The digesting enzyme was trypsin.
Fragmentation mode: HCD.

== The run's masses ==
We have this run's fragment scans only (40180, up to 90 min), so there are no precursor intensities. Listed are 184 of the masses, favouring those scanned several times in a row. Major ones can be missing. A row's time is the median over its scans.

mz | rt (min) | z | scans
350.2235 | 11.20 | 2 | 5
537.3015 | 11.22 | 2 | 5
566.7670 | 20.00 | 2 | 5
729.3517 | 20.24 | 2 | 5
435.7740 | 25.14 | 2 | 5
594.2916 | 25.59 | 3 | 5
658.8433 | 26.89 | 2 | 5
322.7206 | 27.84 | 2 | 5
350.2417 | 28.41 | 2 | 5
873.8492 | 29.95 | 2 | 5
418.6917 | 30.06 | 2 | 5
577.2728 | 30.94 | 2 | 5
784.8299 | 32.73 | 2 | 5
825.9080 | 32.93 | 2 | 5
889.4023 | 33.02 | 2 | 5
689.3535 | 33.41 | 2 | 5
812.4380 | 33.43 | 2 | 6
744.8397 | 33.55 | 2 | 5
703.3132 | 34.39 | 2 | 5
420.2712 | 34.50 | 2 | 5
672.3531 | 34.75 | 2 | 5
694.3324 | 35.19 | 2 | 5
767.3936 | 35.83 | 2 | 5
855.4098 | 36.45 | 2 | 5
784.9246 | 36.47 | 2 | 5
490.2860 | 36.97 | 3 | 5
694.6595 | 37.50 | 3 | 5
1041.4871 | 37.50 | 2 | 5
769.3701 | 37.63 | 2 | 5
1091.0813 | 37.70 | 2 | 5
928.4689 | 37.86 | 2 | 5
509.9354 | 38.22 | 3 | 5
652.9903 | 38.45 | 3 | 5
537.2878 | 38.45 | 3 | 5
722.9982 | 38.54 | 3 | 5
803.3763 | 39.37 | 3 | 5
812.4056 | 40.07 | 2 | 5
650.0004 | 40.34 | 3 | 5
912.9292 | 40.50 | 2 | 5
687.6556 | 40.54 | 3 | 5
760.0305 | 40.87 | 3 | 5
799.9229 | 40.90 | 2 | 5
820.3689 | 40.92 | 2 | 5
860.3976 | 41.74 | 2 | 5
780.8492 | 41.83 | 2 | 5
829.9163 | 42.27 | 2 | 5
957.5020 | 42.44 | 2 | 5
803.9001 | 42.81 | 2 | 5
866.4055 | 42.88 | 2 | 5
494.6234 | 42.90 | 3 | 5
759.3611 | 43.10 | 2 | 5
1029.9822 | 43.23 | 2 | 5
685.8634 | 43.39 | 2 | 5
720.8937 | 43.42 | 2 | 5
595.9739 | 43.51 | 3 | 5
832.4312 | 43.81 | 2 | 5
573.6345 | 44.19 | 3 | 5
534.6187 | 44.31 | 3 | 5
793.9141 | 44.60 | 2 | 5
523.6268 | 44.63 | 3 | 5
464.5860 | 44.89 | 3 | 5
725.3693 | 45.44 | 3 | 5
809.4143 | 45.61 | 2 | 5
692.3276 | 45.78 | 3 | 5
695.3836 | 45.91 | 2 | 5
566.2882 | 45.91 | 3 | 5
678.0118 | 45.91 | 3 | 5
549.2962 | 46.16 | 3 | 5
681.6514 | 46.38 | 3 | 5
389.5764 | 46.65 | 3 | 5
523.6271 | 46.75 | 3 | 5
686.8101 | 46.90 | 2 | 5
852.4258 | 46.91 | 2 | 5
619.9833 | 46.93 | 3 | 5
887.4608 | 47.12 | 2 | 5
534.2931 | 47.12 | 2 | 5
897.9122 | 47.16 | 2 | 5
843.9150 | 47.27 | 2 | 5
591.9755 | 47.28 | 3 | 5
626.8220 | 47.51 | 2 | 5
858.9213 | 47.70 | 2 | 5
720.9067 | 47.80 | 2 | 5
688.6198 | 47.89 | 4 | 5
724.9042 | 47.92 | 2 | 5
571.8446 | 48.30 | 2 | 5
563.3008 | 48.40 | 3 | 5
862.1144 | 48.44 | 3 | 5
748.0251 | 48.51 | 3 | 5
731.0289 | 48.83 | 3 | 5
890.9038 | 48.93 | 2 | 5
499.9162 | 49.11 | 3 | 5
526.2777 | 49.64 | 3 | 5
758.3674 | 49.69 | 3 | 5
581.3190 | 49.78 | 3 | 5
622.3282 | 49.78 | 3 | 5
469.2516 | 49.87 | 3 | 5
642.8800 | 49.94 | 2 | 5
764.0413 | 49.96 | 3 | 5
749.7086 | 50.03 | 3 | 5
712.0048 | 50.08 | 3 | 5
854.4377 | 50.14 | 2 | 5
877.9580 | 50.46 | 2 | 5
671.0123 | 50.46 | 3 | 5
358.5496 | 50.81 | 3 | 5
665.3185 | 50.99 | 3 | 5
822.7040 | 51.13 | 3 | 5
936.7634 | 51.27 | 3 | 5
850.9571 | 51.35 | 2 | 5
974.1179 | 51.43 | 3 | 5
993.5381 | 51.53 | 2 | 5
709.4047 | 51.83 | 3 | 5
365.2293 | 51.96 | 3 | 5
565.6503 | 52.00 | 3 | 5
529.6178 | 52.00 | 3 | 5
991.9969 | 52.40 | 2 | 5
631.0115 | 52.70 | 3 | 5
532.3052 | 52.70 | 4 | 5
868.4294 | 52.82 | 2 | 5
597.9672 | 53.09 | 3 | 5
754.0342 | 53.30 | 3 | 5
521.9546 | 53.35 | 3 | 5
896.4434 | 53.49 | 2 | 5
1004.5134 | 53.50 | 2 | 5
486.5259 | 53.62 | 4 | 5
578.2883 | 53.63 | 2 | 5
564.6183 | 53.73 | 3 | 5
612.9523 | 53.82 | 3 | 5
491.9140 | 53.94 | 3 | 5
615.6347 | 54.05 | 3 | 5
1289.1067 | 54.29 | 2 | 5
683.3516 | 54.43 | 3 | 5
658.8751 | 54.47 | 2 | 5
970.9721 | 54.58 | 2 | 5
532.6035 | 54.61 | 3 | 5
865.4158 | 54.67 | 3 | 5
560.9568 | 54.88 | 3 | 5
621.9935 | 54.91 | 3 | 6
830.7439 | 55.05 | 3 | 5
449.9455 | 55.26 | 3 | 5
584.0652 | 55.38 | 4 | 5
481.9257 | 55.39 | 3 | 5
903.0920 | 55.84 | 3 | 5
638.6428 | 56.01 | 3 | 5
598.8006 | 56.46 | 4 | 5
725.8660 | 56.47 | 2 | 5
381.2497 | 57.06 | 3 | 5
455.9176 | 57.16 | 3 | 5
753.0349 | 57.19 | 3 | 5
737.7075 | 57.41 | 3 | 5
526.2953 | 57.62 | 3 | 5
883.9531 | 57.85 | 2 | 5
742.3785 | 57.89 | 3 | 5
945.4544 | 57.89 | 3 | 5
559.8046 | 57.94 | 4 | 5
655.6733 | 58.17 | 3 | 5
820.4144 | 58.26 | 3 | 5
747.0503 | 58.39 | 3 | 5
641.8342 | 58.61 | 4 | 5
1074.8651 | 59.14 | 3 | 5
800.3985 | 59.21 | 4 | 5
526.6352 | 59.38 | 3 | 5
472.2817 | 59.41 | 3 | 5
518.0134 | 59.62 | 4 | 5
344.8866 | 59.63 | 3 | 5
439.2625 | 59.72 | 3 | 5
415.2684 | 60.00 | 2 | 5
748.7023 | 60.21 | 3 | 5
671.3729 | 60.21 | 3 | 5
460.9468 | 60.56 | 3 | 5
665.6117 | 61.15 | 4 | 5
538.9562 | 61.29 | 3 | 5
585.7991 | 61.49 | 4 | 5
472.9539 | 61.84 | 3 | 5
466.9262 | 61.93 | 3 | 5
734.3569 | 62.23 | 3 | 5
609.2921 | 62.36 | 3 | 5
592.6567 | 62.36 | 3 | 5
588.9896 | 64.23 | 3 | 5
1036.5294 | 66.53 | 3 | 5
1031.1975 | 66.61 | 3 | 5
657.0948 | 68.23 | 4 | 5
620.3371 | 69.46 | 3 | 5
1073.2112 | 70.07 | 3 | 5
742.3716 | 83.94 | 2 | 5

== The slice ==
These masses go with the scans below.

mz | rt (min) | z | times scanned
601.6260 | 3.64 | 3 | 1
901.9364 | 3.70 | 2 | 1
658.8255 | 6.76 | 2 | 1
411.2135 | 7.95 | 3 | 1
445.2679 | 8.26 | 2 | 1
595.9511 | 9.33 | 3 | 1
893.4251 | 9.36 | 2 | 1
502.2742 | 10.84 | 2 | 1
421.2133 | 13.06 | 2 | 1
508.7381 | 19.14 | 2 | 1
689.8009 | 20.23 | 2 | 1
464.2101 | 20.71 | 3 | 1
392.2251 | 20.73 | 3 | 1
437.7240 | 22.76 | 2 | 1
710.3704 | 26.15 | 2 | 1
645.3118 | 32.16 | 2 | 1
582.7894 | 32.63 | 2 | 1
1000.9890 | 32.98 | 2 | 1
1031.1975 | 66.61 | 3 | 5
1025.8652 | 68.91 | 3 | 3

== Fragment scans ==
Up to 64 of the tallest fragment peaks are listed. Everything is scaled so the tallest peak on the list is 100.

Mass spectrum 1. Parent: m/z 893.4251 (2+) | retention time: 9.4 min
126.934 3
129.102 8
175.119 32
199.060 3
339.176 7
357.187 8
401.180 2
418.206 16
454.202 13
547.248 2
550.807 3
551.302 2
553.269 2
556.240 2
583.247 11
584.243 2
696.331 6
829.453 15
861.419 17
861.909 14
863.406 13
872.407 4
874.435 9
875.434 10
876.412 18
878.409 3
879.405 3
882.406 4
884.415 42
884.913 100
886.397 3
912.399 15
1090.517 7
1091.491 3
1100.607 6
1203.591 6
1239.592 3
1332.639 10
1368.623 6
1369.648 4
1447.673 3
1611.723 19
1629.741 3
Leading candidate: [Gln->pyro-Glu]-QARDEISEQAKENER - 0.99
Ion assignments: 175.119 y1, 339.176 b3, 401.180 y3-NH3, 418.206 y3, 454.202 b4, 547.248 y4, 583.247 b5, 696.331 b6, 874.435 y7, 875.434 y7 13C, 884.415 prec-H2O++, 884.913 prec-NH3++, 912.399 b8, 1090.517 y9, 1203.591 y10, 1239.592 b11, 1332.639 y11, 1368.623 b12, 1447.673 y12, 1611.723 b14

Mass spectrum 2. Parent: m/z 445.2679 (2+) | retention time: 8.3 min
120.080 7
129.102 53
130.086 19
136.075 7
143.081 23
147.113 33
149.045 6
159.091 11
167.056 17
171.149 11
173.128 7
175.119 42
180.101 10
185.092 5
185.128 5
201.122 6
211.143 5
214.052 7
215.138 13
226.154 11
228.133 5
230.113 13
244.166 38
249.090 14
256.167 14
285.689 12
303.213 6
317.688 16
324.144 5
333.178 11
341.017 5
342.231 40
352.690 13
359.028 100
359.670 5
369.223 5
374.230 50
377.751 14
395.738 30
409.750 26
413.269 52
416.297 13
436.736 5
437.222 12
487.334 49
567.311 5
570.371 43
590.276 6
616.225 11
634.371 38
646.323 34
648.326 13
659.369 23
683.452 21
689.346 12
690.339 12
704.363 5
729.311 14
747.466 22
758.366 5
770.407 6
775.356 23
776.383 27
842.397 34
Leading candidate: AALM[Oxidation]ALKR - 0.99
Ion assignments: 143.081 b2, 175.119 y1, 256.167 b3, 285.689 y5-CH4SO++, 303.213 y2, 317.688 y5++, 342.231 y6-CH4SO++, 374.230 y6++, 377.751 y7-CH4SO++, 409.750 y7++, 413.269 prec-CH4SO++, 416.297 y3, 487.334 y4, 570.371 y5-CH4SO, 634.371 y5, 683.452 y6-CH4SO

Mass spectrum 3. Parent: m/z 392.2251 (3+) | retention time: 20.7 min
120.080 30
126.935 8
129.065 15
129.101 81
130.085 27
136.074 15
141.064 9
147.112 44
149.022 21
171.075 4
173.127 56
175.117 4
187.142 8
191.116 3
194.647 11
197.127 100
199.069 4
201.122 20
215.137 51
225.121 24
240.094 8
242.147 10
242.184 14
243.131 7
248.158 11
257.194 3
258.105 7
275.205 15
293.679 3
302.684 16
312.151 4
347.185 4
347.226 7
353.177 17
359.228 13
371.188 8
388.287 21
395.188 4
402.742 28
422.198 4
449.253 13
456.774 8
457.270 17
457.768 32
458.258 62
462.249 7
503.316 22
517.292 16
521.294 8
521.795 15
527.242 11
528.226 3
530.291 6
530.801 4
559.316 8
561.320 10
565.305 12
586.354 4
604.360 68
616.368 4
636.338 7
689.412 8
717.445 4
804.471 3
Leading candidate: ELQSLTDLKK - 0.90
Ion assignments: 129.101 y1-H2O, 130.085 y1-NH3, 147.112 y1, 173.127 int SL-CO, 194.647 y3++, 201.122 int SL, 215.137 a2, 225.121 b2-H2O, 242.147 int LQ, 242.184 int LK, 243.131 b2, 257.194 y2-H2O, 275.205 y2, 293.679 y5-H2O++, 302.684 y5++, 353.177 b3-H2O, 359.228 y6++, 371.188 b3, 388.287 y3, 402.742 y7++, 457.768 y8-H2O++, 458.258 y8-NH3++, 503.316 y4, 586.354 y5-H2O, 604.360 y5, 717.445 y6, 804.471 y7

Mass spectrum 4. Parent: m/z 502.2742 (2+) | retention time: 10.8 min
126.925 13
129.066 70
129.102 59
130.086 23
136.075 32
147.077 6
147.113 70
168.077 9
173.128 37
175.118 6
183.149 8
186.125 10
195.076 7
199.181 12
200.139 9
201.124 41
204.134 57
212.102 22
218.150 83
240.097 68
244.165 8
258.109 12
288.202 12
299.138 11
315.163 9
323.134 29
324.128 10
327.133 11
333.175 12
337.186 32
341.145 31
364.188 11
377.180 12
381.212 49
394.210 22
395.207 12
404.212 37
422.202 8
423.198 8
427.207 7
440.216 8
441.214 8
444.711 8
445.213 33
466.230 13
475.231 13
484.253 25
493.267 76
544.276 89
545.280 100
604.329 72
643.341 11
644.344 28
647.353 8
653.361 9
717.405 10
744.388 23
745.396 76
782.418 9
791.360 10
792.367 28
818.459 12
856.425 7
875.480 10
Leading candidate: QGTITVAEGK - 0.99
Ion assignments: 129.102 y1-H2O, 130.086 y1-NH3, 147.113 y1, 168.077 b2-H2O, 186.125 y2-H2O, 204.134 y2, 240.097 int AEG-H2O, 258.109 int AEG, 315.163 y3-H2O, 333.175 y3, 404.212 y4, 493.267 prec-H2O++, 604.329 y6, 653.361 b7-H2O, 717.405 y7, 818.459 y8, 875.480 y9

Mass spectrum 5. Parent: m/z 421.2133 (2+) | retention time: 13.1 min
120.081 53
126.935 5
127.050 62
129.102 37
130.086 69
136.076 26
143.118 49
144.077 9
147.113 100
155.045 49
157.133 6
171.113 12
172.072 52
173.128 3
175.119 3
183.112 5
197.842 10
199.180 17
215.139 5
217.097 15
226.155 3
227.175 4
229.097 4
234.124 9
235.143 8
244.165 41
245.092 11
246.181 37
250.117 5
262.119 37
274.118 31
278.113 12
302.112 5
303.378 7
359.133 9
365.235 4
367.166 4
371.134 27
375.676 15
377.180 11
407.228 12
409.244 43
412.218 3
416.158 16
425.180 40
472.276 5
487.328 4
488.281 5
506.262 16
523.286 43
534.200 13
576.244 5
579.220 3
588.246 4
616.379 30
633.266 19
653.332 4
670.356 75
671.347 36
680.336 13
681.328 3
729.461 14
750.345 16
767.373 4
Leading candidate: GNFNYVK - 0.99
Ion assignments: 120.081 imm F, 129.102 y1-H2O, 130.086 y1-NH3, 136.076 imm Y, 144.077 a2, 147.113 y1, 155.045 b2-NH3, 172.072 b2, 234.124 int NF-CO, 246.181 y2, 250.117 int NY-CO, 262.119 int NF, 278.113 int NY, 302.112 b3-NH3, 377.180 int NYV, 409.244 y3, 416.158 b4-NH3, 425.180 int FNY, 506.262 y4-NH3, 523.286 y4, 579.220 b5-NH3, 653.332 y5-NH3, 670.356 y5, 767.373 y6-NH3

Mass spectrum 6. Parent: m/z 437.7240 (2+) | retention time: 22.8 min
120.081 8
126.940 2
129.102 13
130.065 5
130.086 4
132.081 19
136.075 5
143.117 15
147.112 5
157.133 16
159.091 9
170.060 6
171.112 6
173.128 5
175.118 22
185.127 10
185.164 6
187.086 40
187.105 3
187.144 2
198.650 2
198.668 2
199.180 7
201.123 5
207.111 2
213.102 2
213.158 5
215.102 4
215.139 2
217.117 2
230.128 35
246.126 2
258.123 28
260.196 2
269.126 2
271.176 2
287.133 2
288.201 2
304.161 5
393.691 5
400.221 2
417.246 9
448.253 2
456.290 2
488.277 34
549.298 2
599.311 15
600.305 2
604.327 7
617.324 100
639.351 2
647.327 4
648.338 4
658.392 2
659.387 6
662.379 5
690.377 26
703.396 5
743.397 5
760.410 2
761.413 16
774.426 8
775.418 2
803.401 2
Leading candidate: AWEALER - 0.95
Ion assignments: 157.133 int AL-CO, 159.091 imm W, 175.118 y1, 185.127 int AL, 230.128 a2, 258.123 b2, 287.133 y2-NH3, 304.161 y2, 393.691 y6-NH3++, 400.221 y3-NH3, 417.246 y3, 488.277 y4, 599.311 y5-H2O, 617.324 y5, 803.401 y6

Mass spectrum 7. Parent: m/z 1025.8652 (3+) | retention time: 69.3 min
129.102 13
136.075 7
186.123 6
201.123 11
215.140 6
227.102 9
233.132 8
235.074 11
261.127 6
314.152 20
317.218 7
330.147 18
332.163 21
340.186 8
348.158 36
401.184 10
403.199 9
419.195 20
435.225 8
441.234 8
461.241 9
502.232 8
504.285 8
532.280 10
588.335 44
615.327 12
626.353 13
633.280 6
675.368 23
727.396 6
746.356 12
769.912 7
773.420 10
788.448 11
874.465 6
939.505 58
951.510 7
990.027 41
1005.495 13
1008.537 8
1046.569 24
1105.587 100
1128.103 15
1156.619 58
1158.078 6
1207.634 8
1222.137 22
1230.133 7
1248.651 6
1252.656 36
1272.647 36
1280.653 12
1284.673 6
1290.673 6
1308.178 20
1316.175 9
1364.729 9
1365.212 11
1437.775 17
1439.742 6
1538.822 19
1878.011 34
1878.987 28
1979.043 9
Leading candidate: ISM[Oxidation]LATMGYITPEITGKFPGYLSP[Oxidation]SAGLK - 0.70
Ion assignments: 129.102 y1-H2O, 136.075 imm Y, 186.123 int GK, 201.123 b2, 215.140 int IT, 227.102 int PE, 233.132 int M[Oxidation]L-CO, 235.074 int SM[Oxidation], 261.127 int M[Oxidation]L, 317.218 y3, 330.147 b3-H2O, 332.163 int M[Oxidation]LA, 340.186 int PEI, 348.158 b3, 419.195 int SM[Oxidation]LA, 435.225 int GYIT, 441.234 int ITPE, 461.241 b4, 504.285 a5, 532.280 b5, 588.335 y6, 626.353 int PEITGK, 675.368 y7, 746.356 b7-H2O, 769.912 y15++, 788.448 y8, 939.505 y18++, 951.510 y9, 990.027 y19++, 1008.537 y10, 1046.569 y20++, 1105.587 y11, 1128.103 y21++, 1156.619 y22++, 1222.137 y23++, 1252.656 y12, 1272.647 y24++, 1308.178 y25++, 1364.729 y26++, 1437.775 y14, 1538.822 y15, 1878.011 y18, 1979.043 y19

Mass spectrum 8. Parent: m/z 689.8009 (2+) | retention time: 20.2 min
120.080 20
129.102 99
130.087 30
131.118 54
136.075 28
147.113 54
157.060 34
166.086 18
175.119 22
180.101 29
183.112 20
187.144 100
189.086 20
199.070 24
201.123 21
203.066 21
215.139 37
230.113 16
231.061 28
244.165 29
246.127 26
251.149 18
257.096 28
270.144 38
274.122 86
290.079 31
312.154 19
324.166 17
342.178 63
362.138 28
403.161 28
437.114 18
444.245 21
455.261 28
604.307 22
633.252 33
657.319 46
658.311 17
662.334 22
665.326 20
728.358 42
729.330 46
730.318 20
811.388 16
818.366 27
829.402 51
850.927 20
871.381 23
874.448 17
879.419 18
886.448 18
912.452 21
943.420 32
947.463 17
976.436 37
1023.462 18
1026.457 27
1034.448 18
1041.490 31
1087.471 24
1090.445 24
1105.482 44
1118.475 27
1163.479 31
Leading candidate: IC[Carbamidomethyl]EM[Oxidation]TASDIHSV - 0.99
Ion assignments: 246.127 a2, 274.122 b2, 324.166 y3-H2O, 342.178 y3, 403.161 b3, 437.114 int C[Carbamidomethyl]EM[Oxidation], 455.261 y4, 633.252 y11++, 657.319 y6, 728.358 y7, 811.388 y8-H2O, 829.402 y8, 976.436 y9, 1041.490 y10-CH4SO, 1087.471 y10-H2O, 1105.482 y10

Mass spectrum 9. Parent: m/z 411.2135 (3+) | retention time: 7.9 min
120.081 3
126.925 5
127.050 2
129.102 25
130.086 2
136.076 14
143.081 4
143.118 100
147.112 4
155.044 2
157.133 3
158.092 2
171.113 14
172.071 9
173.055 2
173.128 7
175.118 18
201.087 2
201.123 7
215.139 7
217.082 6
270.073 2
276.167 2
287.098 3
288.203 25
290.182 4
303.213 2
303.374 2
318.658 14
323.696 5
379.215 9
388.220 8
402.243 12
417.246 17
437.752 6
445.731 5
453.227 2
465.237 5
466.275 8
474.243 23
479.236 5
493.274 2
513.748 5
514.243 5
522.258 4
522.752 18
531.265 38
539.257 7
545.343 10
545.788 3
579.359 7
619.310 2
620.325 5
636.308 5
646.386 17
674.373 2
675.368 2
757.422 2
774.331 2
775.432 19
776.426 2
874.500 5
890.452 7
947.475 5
Leading candidate: GINGDETKEIR - 0.99
Ion assignments: 143.118 a2, 158.092 y1-NH3, 171.113 b2, 172.071 int NG, 173.055 int GD, 175.118 y1, 287.098 int NGD, 288.203 y2, 323.696 y5++, 379.215 y6-H2O++, 388.220 y6++, 417.246 y3, 445.731 y7++, 465.237 y8-H2O++, 474.243 y8++, 522.258 y9-H2O++, 522.752 y9-NH3++, 531.265 y9++, 545.343 y4, 646.386 y5, 757.422 y6-H2O, 775.432 y6, 890.452 y7, 947.475 y8

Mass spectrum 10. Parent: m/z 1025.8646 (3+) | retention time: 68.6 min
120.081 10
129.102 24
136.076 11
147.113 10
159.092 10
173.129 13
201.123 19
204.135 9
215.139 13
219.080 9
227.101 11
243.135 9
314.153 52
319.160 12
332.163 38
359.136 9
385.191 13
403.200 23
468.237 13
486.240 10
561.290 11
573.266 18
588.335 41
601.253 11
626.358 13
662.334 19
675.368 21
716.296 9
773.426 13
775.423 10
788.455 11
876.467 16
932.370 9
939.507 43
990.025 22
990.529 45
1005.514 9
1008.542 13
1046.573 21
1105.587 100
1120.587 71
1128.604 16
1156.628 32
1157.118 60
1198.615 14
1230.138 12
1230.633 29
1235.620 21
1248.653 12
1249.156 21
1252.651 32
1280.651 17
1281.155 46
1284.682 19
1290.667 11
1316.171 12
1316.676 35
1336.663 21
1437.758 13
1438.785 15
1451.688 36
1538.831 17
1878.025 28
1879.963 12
Leading candidate: ISMLATM[Oxidation]GYITPEITGKFPGYLSP[Oxidation]SAGLK - 0.70
Ion assignments: 120.081 imm F, 129.102 y1-H2O, 136.076 imm Y, 147.113 y1, 173.129 a2, 201.123 b2, 215.139 int IT, 219.080 int SM, 227.101 int PE, 243.135 int EI, 314.153 b3-H2O, 332.163 b3, 403.200 int SMLA, 588.335 y6, 675.368 y7, 788.455 y8, 939.507 y18++, 990.025 y19++, 990.529 y10-H2O, 1008.542 y10, 1046.573 y20++, 1105.587 y11, 1156.628 y22++, 1230.138 y23++, 1230.633 y23++ 13C, 1235.620 y12-NH3, 1248.653 y24-CH4SO++, 1249.156 y24-CH4SO++ 13C, 1252.651 y12, 1280.651 y24++, 1281.155 y24++ 13C, 1316.171 y25++, 1316.676 y25++ 13C, 1437.758 y14, 1538.831 y15, 1878.025 y18

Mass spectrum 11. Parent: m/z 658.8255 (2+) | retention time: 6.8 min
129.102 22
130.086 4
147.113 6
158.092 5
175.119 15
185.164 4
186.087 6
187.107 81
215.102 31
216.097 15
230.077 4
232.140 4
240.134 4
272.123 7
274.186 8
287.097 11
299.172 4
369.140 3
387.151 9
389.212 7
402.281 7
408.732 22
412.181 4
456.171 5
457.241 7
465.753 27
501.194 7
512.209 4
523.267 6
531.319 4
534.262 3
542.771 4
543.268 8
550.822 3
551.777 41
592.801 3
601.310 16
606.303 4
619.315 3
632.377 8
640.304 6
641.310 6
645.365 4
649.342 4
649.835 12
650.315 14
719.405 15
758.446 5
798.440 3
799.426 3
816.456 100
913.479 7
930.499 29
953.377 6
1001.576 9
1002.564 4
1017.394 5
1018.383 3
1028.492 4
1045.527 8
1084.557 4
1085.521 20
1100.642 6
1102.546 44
Leading candidate: DVGDNPSTEKVR - 0.99
Ion assignments: 158.092 y1-NH3, 175.119 y1, 187.107 a2, 215.102 b2, 230.077 int DN, 272.123 b3, 274.186 y2, 287.097 int GDN, 369.140 b4-H2O, 387.151 b4, 402.281 y3, 408.732 y7++, 457.241 y8-NH3++, 465.753 y8++, 501.194 b5, 523.267 y9++, 531.319 y4, 542.771 y10-H2O++, 543.268 y10-NH3++, 551.777 y10++, 592.801 y11-NH3++, 601.310 y11++, 632.377 y5, 650.315 prec-NH3++, 719.405 y6, 798.440 y7-H2O, 799.426 y7-NH3, 816.456 y7, 913.479 y8-NH3, 930.499 y8, 1028.492 y9-NH3, 1045.527 y9, 1085.521 y10-NH3, 1102.546 y10
Likely interfering peptide: SQVGSVIGQKGQK, 2+, precursor 658.37. Ions: 147.113 y1, 216.097 b2, 645.365 y6, 758.446 y7, 1001.576 y10, 1100.642 y11

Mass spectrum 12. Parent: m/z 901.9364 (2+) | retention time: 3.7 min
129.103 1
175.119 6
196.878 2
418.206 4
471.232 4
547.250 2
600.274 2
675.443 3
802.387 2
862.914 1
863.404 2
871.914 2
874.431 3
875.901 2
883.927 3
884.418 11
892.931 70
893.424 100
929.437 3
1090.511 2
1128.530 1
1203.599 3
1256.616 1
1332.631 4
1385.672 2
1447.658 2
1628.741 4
Against scan 1, the neutral mass is about 17.02 Da heavier. Shared peaks include scan 1's y1, y3, y4, y7, y9, y10, y11 and y12. Shifted by that mass: scan 1's b4 to 471.232, b5 to 600.274, b8 to 929.437, b11 to 1256.616, b12 to 1385.672.
Leading candidate: QARDEISEQAKENER - 0.99
Ion assignments: 175.119 y1, 418.206 y3, 471.232 b4, 547.250 y4, 600.274 b5, 802.387 y13++, 874.431 y7, 892.931 prec-H2O++, 893.424 prec-NH3++, 929.437 b8, 1090.511 y9, 1128.530 b10, 1203.599 y10, 1256.616 b11, 1332.631 y11, 1385.672 b12, 1447.658 y12, 1628.741 b14

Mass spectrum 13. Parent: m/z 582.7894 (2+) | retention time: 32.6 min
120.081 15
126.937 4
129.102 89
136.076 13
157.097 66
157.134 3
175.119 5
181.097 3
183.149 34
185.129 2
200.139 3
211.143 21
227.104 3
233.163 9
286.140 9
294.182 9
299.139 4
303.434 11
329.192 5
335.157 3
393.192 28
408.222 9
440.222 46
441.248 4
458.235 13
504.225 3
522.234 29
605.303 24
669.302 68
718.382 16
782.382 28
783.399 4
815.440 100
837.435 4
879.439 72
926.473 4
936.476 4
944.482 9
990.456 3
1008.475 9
Leading candidate: GVEPLFEAM[Oxidation]R - 0.98
Ion assignments: 120.081 imm F, 129.102 a2, 157.097 b2, 175.119 y1, 183.149 int PL-CO, 211.143 int PL, 227.104 int EP, 286.140 b3, 329.192 y3-CH4SO, 335.157 y5++, 393.192 y3, 408.222 y7-CH4SO++, 440.222 y7++, 458.235 y4-CH4SO, 504.225 y4-H2O, 522.234 y4, 605.303 y5-CH4SO, 669.302 y5, 782.382 y6, 815.440 y7-CH4SO, 879.439 y7, 944.482 y8-CH4SO, 990.456 b9, 1008.475 y8

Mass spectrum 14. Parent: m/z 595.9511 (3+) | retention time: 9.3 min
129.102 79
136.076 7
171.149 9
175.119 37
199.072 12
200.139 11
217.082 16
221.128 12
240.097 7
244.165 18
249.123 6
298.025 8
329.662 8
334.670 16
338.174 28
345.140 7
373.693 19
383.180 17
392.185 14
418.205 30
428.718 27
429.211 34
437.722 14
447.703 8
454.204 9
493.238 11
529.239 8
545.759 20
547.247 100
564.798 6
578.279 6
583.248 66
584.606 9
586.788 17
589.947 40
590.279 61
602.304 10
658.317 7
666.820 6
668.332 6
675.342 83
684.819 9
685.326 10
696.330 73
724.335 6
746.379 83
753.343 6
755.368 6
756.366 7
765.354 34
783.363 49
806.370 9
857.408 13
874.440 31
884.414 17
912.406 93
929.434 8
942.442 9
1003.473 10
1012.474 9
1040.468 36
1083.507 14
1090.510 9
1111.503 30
The same neutral mass as scan 1, at another charge and at about the same time. Shared peaks include that scan's b5, b6, b8, y1, y3, y4, y7 and y9.
Leading candidate: [Gln->pyro-Glu]-QARDEISEQAKENER - 0.99
Ion assignments: 175.119 y1, 199.072 int SE-H2O, 200.139 int AK, 217.082 int SE, 329.662 y5-NH3++, 338.174 y5++, 345.140 int SEQ, 373.693 y6++, 383.180 b7-H2O++, 392.185 b7++, 418.205 y3, 428.718 y7-H2O++, 429.211 y7-NH3++, 437.722 y7++, 447.703 b8-H2O++, 454.204 b4, 493.238 y8-H2O++, 529.239 y4-H2O, 545.759 y9++, 547.247 y4, 583.248 b5, 589.947 prec-H2O+++, 590.279 prec-NH3+++, 602.304 y10++, 658.317 y5-NH3, 666.820 y11++, 668.332 a6, 675.342 y5, 684.819 b12++, 685.326 b12++ 13C, 696.330 b6, 724.335 y12++, 746.379 y6, 755.368 a7, 765.354 b7-H2O, 783.363 b7, 806.370 b14++, 857.408 y7-NH3, 874.440 y7, 884.414 a8, 912.406 b8, 1003.473 y8, 1012.474 a9, 1040.468 b9, 1083.507 a10, 1090.510 y9, 1111.503 b10

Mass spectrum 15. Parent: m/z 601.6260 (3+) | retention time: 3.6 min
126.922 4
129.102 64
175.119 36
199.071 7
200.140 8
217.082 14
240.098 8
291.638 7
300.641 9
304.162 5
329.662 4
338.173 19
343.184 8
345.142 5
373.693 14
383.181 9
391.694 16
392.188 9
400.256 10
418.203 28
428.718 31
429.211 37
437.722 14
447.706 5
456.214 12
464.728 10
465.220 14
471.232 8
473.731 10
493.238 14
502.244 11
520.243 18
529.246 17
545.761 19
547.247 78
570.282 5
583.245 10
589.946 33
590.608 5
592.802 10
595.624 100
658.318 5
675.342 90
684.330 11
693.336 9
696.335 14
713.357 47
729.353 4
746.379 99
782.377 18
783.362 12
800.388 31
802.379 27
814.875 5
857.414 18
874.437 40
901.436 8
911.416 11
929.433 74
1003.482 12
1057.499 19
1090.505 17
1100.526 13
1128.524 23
Same neutral mass as scan 12, at another charge and at about the same time. The peaks in common include that scan's b8, b10, y1, y3, y4, y7, y9 and y13++.
Leading candidate: QARDEISEQAKENER - 0.99
Ion assignments: 175.119 y1, 199.071 int SE-H2O, 200.140 int AK, 217.082 int SE, 291.638 b5-H2O++, 300.641 b5++, 304.162 y2, 329.662 y5-NH3++, 338.173 y5++, 345.142 int SEQ, 373.693 y6++, 391.694 b7-H2O++, 392.188 b7-NH3++, 418.203 y3, 428.718 y7-H2O++, 429.211 y7-NH3++, 437.722 y7++, 456.214 b8-H2O++, 465.220 b8++, 471.232 b4, 493.238 y8-H2O++, 502.244 y8++, 520.243 b9-H2O++, 529.246 b9++, 545.761 y9++, 547.247 y4, 583.245 b5-NH3, 595.624 prec-H2O+++, 658.318 y5-NH3, 675.342 y5, 684.330 b12-H2O++, 693.336 b12++, 696.335 b6-NH3, 713.357 b6, 729.353 y6-NH3, 746.379 y6, 782.377 b7-H2O, 783.362 b7-NH3, 800.388 b7, 802.379 y13++, 814.875 b14++, 857.414 y7-NH3, 874.437 y7, 901.436 a8, 911.416 b8-H2O, 929.433 b8, 1003.482 y8, 1057.499 b9, 1090.505 y9, 1100.526 a10, 1128.524 b10

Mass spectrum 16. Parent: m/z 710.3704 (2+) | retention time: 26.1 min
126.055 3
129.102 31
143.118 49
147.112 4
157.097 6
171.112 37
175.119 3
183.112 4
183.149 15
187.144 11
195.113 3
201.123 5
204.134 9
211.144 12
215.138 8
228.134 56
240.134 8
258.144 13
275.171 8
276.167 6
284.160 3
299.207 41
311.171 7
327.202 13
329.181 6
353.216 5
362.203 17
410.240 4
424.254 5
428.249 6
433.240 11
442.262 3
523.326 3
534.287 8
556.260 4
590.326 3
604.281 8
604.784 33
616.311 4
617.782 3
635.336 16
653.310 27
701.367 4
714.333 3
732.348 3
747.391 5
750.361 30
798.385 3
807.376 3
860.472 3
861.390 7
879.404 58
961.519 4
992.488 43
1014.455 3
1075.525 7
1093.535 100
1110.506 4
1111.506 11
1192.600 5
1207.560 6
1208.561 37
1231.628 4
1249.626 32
Leading candidate: AVGVTLEDTTASAGK - 0.99
Ion assignments: 129.102 y1-H2O, 143.118 a2, 147.112 y1, 157.097 int VG, 171.112 b2, 183.112 int VT-H2O, 187.144 int TL-CO, 201.123 int VT, 204.134 y2, 215.138 int TL, 228.134 b3, 258.144 y3-NH3, 275.171 y3, 299.207 a4, 327.202 b4, 362.203 y4, 410.240 b5-H2O, 428.249 b5, 433.240 y5, 523.326 b6-H2O, 534.287 y6, 616.311 y13-H2O++, 635.336 y7, 701.367 prec-H2O++, 732.348 y8-H2O, 750.361 y8, 861.390 y9-H2O, 879.404 y9, 992.488 y10, 1075.525 y11-H2O, 1093.535 y11, 1192.600 y12, 1249.626 y13

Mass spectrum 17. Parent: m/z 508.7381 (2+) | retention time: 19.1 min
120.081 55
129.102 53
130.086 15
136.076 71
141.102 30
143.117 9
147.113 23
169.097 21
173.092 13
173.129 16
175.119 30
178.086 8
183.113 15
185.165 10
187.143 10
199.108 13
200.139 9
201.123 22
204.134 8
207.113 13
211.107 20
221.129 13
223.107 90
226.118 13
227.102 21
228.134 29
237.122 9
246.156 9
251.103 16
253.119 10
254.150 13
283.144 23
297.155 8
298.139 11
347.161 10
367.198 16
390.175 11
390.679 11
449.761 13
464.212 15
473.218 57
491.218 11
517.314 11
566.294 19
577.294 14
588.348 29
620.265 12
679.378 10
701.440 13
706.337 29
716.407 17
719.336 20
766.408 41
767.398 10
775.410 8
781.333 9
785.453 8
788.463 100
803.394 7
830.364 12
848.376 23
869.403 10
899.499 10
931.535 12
Leading candidate: APEVETHSF - 0.99
Ion assignments: 120.081 imm F, 141.102 a2, 169.097 b2, 253.119 y2, 298.139 b3, 390.175 y3, 464.212 y8-H2O++, 473.218 y8++, 491.218 y4, 620.265 y5, 719.336 y6, 830.364 y7-H2O, 848.376 y7

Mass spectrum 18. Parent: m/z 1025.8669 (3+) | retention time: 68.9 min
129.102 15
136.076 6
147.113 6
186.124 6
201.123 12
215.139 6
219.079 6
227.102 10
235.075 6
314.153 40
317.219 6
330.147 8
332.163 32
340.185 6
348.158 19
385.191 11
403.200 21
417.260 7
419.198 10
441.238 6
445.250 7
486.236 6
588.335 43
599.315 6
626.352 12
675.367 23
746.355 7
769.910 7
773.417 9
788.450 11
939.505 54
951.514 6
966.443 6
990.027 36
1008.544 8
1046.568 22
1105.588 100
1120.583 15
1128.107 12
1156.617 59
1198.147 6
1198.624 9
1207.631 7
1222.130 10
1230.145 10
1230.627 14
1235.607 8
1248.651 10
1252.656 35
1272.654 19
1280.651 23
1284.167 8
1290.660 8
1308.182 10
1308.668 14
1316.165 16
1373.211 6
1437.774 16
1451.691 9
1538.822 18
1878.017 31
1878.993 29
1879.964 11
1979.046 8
Leading candidate: ISMLATM[Oxidation]GYITPEITGKFPGYLSP[Oxidation]SAGLK - 0.70
Ion assignments: 129.102 y1-H2O, 136.076 imm Y, 147.113 y1, 186.124 int GK, 201.123 b2, 215.139 int IT, 219.079 int SM, 227.102 int PE, 314.153 b3-H2O, 317.219 y3, 332.163 b3, 340.185 int PEI, 403.200 int SMLA, 445.250 b4, 588.335 y6, 626.352 int PEITGK, 675.367 y7, 746.355 b7-H2O, 769.910 y15++, 788.450 y8, 939.505 y18++, 951.514 y9, 966.443 b9-H2O, 990.027 y19++, 1008.544 y10, 1046.568 y20++, 1105.588 y11, 1128.107 y21++, 1156.617 y22++, 1248.651 y24-CH4SO++, 1252.656 y12, 1280.651 y24++, 1284.167 y25-CH4SO++, 1316.165 y25++, 1437.774 y14, 1538.822 y15, 1979.046 y19

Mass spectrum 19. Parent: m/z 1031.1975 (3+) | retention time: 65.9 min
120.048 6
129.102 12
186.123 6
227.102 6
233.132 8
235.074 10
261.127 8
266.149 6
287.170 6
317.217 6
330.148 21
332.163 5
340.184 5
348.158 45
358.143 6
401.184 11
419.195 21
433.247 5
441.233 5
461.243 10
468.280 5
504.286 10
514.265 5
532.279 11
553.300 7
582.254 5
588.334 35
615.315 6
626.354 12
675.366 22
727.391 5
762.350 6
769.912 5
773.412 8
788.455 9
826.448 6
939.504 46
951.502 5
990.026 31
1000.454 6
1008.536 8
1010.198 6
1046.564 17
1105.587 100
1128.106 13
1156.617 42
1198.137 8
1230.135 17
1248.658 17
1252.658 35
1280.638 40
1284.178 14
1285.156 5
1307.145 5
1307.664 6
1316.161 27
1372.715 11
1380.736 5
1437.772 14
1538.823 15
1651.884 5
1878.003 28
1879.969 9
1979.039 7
Leading candidate: ISMLATM[Dioxidation]GYITPEITGKFPGYLSP[Oxidation]SAGLK - 0.40
Ion assignments: 129.102 y1-H2O, 186.123 int GK, 227.102 int PE, 287.170 int TGK, 317.217 y3, 332.163 b3, 340.184 int PEI, 441.233 int ITPE, 553.300 y11++, 588.334 y6, 626.354 int PEITGK, 675.366 y7, 762.350 b7-H2O, 769.912 y15++, 788.455 y8, 826.448 y16++, 939.504 y18++, 951.502 y9, 990.026 y19++, 1000.454 b9, 1008.536 y10, 1046.564 y20++, 1105.587 y11, 1128.106 y21++, 1156.617 y22++, 1252.658 y12, 1380.736 y13, 1437.772 y14, 1538.823 y15, 1651.884 y16, 1878.003 y18, 1979.039 y19

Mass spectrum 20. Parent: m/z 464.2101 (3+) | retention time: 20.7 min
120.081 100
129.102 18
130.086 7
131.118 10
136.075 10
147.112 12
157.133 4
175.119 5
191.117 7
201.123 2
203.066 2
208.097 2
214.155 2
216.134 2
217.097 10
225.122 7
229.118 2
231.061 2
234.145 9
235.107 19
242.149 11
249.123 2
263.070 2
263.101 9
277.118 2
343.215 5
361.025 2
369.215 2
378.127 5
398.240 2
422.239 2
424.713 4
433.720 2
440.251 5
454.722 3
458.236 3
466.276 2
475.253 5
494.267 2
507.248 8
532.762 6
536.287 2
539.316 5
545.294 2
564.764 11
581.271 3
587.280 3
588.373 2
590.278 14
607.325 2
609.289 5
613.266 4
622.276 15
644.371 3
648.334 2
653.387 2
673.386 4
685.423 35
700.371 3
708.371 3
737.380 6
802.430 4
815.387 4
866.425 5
Leading candidate: FDDFEKDM[Oxidation]ISK - 0.99
Ion assignments: 120.081 imm F, 129.102 y1-H2O, 130.086 y1-NH3, 147.112 y1, 201.123 int IS, 203.066 int DD-CO, 216.134 y2-H2O, 231.061 int DD, 234.145 y2, 235.107 a2, 249.123 int FE-CO, 263.070 int DM[Oxidation], 263.101 b2, 277.118 int FE, 378.127 b3, 424.713 y7-H2O++, 433.720 y7++, 475.253 y8-CH4SO++, 494.267 y4, 507.248 y8++, 532.762 y9-CH4SO++, 545.294 y5-CH4SO, 564.764 y9++, 590.278 y10-CH4SO++, 609.289 y5, 613.266 y10-H2O++, 622.276 y10++, 673.386 y6-CH4SO, 737.380 y6, 802.430 y7-CH4SO, 866.425 y7

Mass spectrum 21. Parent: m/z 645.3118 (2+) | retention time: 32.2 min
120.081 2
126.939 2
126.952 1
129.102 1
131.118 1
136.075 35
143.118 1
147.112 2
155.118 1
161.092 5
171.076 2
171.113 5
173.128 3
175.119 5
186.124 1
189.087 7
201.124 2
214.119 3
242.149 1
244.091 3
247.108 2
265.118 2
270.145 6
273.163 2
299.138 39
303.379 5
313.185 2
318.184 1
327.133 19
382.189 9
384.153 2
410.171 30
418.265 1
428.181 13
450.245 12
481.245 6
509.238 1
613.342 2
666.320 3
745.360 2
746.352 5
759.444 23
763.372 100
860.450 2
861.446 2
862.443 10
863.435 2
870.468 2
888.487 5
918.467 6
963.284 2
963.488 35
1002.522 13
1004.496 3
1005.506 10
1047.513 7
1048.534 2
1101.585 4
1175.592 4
Leading candidate: YYTVPTDQFR - 0.99
Ion assignments: 120.081 imm F, 136.075 imm Y, 173.128 int TV-CO, 175.119 y1, 201.124 int TV, 244.091 int DQ, 247.108 int YT-H2O, 265.118 int YT, 299.138 a2, 327.133 b2, 382.189 y6++, 410.171 b3-H2O, 428.181 b3, 450.245 y3, 509.238 b4-H2O, 666.320 y5, 745.360 y6-H2O, 746.352 y6-NH3, 763.372 y6, 862.443 y7, 963.488 y8

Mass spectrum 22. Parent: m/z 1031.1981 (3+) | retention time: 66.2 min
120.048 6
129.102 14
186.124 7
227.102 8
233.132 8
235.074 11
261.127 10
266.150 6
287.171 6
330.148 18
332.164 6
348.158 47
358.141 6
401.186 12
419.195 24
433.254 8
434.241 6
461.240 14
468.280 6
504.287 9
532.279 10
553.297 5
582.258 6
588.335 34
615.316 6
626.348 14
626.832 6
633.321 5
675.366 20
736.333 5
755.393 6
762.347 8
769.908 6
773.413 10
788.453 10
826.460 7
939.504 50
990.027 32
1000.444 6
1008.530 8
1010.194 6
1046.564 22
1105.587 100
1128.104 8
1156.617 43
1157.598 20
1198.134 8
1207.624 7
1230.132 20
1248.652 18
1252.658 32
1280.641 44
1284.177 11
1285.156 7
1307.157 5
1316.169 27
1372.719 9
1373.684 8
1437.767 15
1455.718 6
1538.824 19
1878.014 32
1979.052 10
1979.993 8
Leading candidate: ISMLATM[Dioxidation]GYITPEITGKFPGYLSP[Oxidation]SAGLK - 0.40
Ion assignments: 129.102 y1-H2O, 186.124 int GK, 227.102 int PE, 287.171 int TGK, 332.164 b3, 434.241 int TGKF, 553.297 y11++, 588.335 y6, 626.348 int PEITGK, 626.832 y12++, 675.366 y7, 762.347 b7-H2O, 769.908 y15++, 788.453 y8, 826.460 y16++, 939.504 y18++, 990.027 y19++, 1000.444 b9, 1008.530 y10, 1046.564 y20++, 1105.587 y11, 1128.104 y21++, 1156.617 y22++, 1252.658 y12, 1437.767 y14, 1538.824 y15, 1878.014 y18, 1979.052 y19

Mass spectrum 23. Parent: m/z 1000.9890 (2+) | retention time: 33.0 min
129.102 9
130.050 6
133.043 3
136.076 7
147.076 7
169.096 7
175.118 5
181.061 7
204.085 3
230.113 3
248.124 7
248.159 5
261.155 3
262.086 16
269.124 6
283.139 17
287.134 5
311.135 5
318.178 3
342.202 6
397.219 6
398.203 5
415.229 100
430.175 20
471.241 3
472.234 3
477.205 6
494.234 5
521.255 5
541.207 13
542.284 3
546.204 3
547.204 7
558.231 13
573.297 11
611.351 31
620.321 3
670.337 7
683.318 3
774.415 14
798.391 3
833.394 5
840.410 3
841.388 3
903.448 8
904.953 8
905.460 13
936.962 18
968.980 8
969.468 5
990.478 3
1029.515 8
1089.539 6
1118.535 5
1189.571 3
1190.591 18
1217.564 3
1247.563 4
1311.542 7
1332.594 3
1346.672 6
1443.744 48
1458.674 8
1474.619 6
Leading candidate: GAPANM[Oxidation]PGVTSVEYPVPGNK - 0.99
Ion assignments: 129.102 y1-H2O, 136.076 imm Y, 169.096 int AP, 261.155 y2, 262.086 int NM[Oxidation], 269.124 int PGN, 283.139 int PAN, 318.178 y3, 397.219 y4-H2O, 398.203 y4-NH3, 415.229 y4, 430.175 int PANM[Oxidation], 494.234 b6-CH4SO, 541.207 b6-NH3, 558.231 b6, 611.351 y6, 774.415 y7, 903.448 y8, 936.962 y18++, 1089.539 y10, 1190.591 y11, 1346.672 y13, 1443.744 y14

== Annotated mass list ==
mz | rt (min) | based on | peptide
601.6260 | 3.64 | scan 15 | QARDEISEQAKENER
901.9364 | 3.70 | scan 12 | QARDEISEQAKENER
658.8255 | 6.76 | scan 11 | DVGDNPSTEKVR
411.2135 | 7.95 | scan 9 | GINGDETKEIR
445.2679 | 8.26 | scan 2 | AALM[Oxidation]ALKR
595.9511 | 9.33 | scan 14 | [Gln->pyro-Glu]-QARDEISEQAKENER
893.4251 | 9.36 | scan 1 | [Gln->pyro-Glu]-QARDEISEQAKENER
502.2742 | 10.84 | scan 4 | QGTITVAEGK
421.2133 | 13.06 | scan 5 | GNFNYVK
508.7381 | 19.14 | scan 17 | APEVETHSF
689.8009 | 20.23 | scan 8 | IC[Carbamidomethyl]EM[Oxidation]TASDIHSV
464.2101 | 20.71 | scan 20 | FDDFEKDM[Oxidation]ISK
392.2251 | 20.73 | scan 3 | ELQSLTDLKK
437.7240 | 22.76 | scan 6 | AWEALER
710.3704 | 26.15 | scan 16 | AVGVTLEDTTASAGK
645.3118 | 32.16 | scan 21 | YYTVPTDQFR
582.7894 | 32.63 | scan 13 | GVEPLFEAM[Oxidation]R
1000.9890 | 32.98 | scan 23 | GAPANM[Oxidation]PGVTSVEYPVPGNK
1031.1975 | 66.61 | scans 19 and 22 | ISMLATM[Dioxidation]GYITPEITGKFPGYLSP[Oxidation]SAGLK (only a guess)
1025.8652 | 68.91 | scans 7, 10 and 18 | ISM[Oxidation]LATMGYITPEITGKFPGYLSP[Oxidation]SAGLK (uncertain)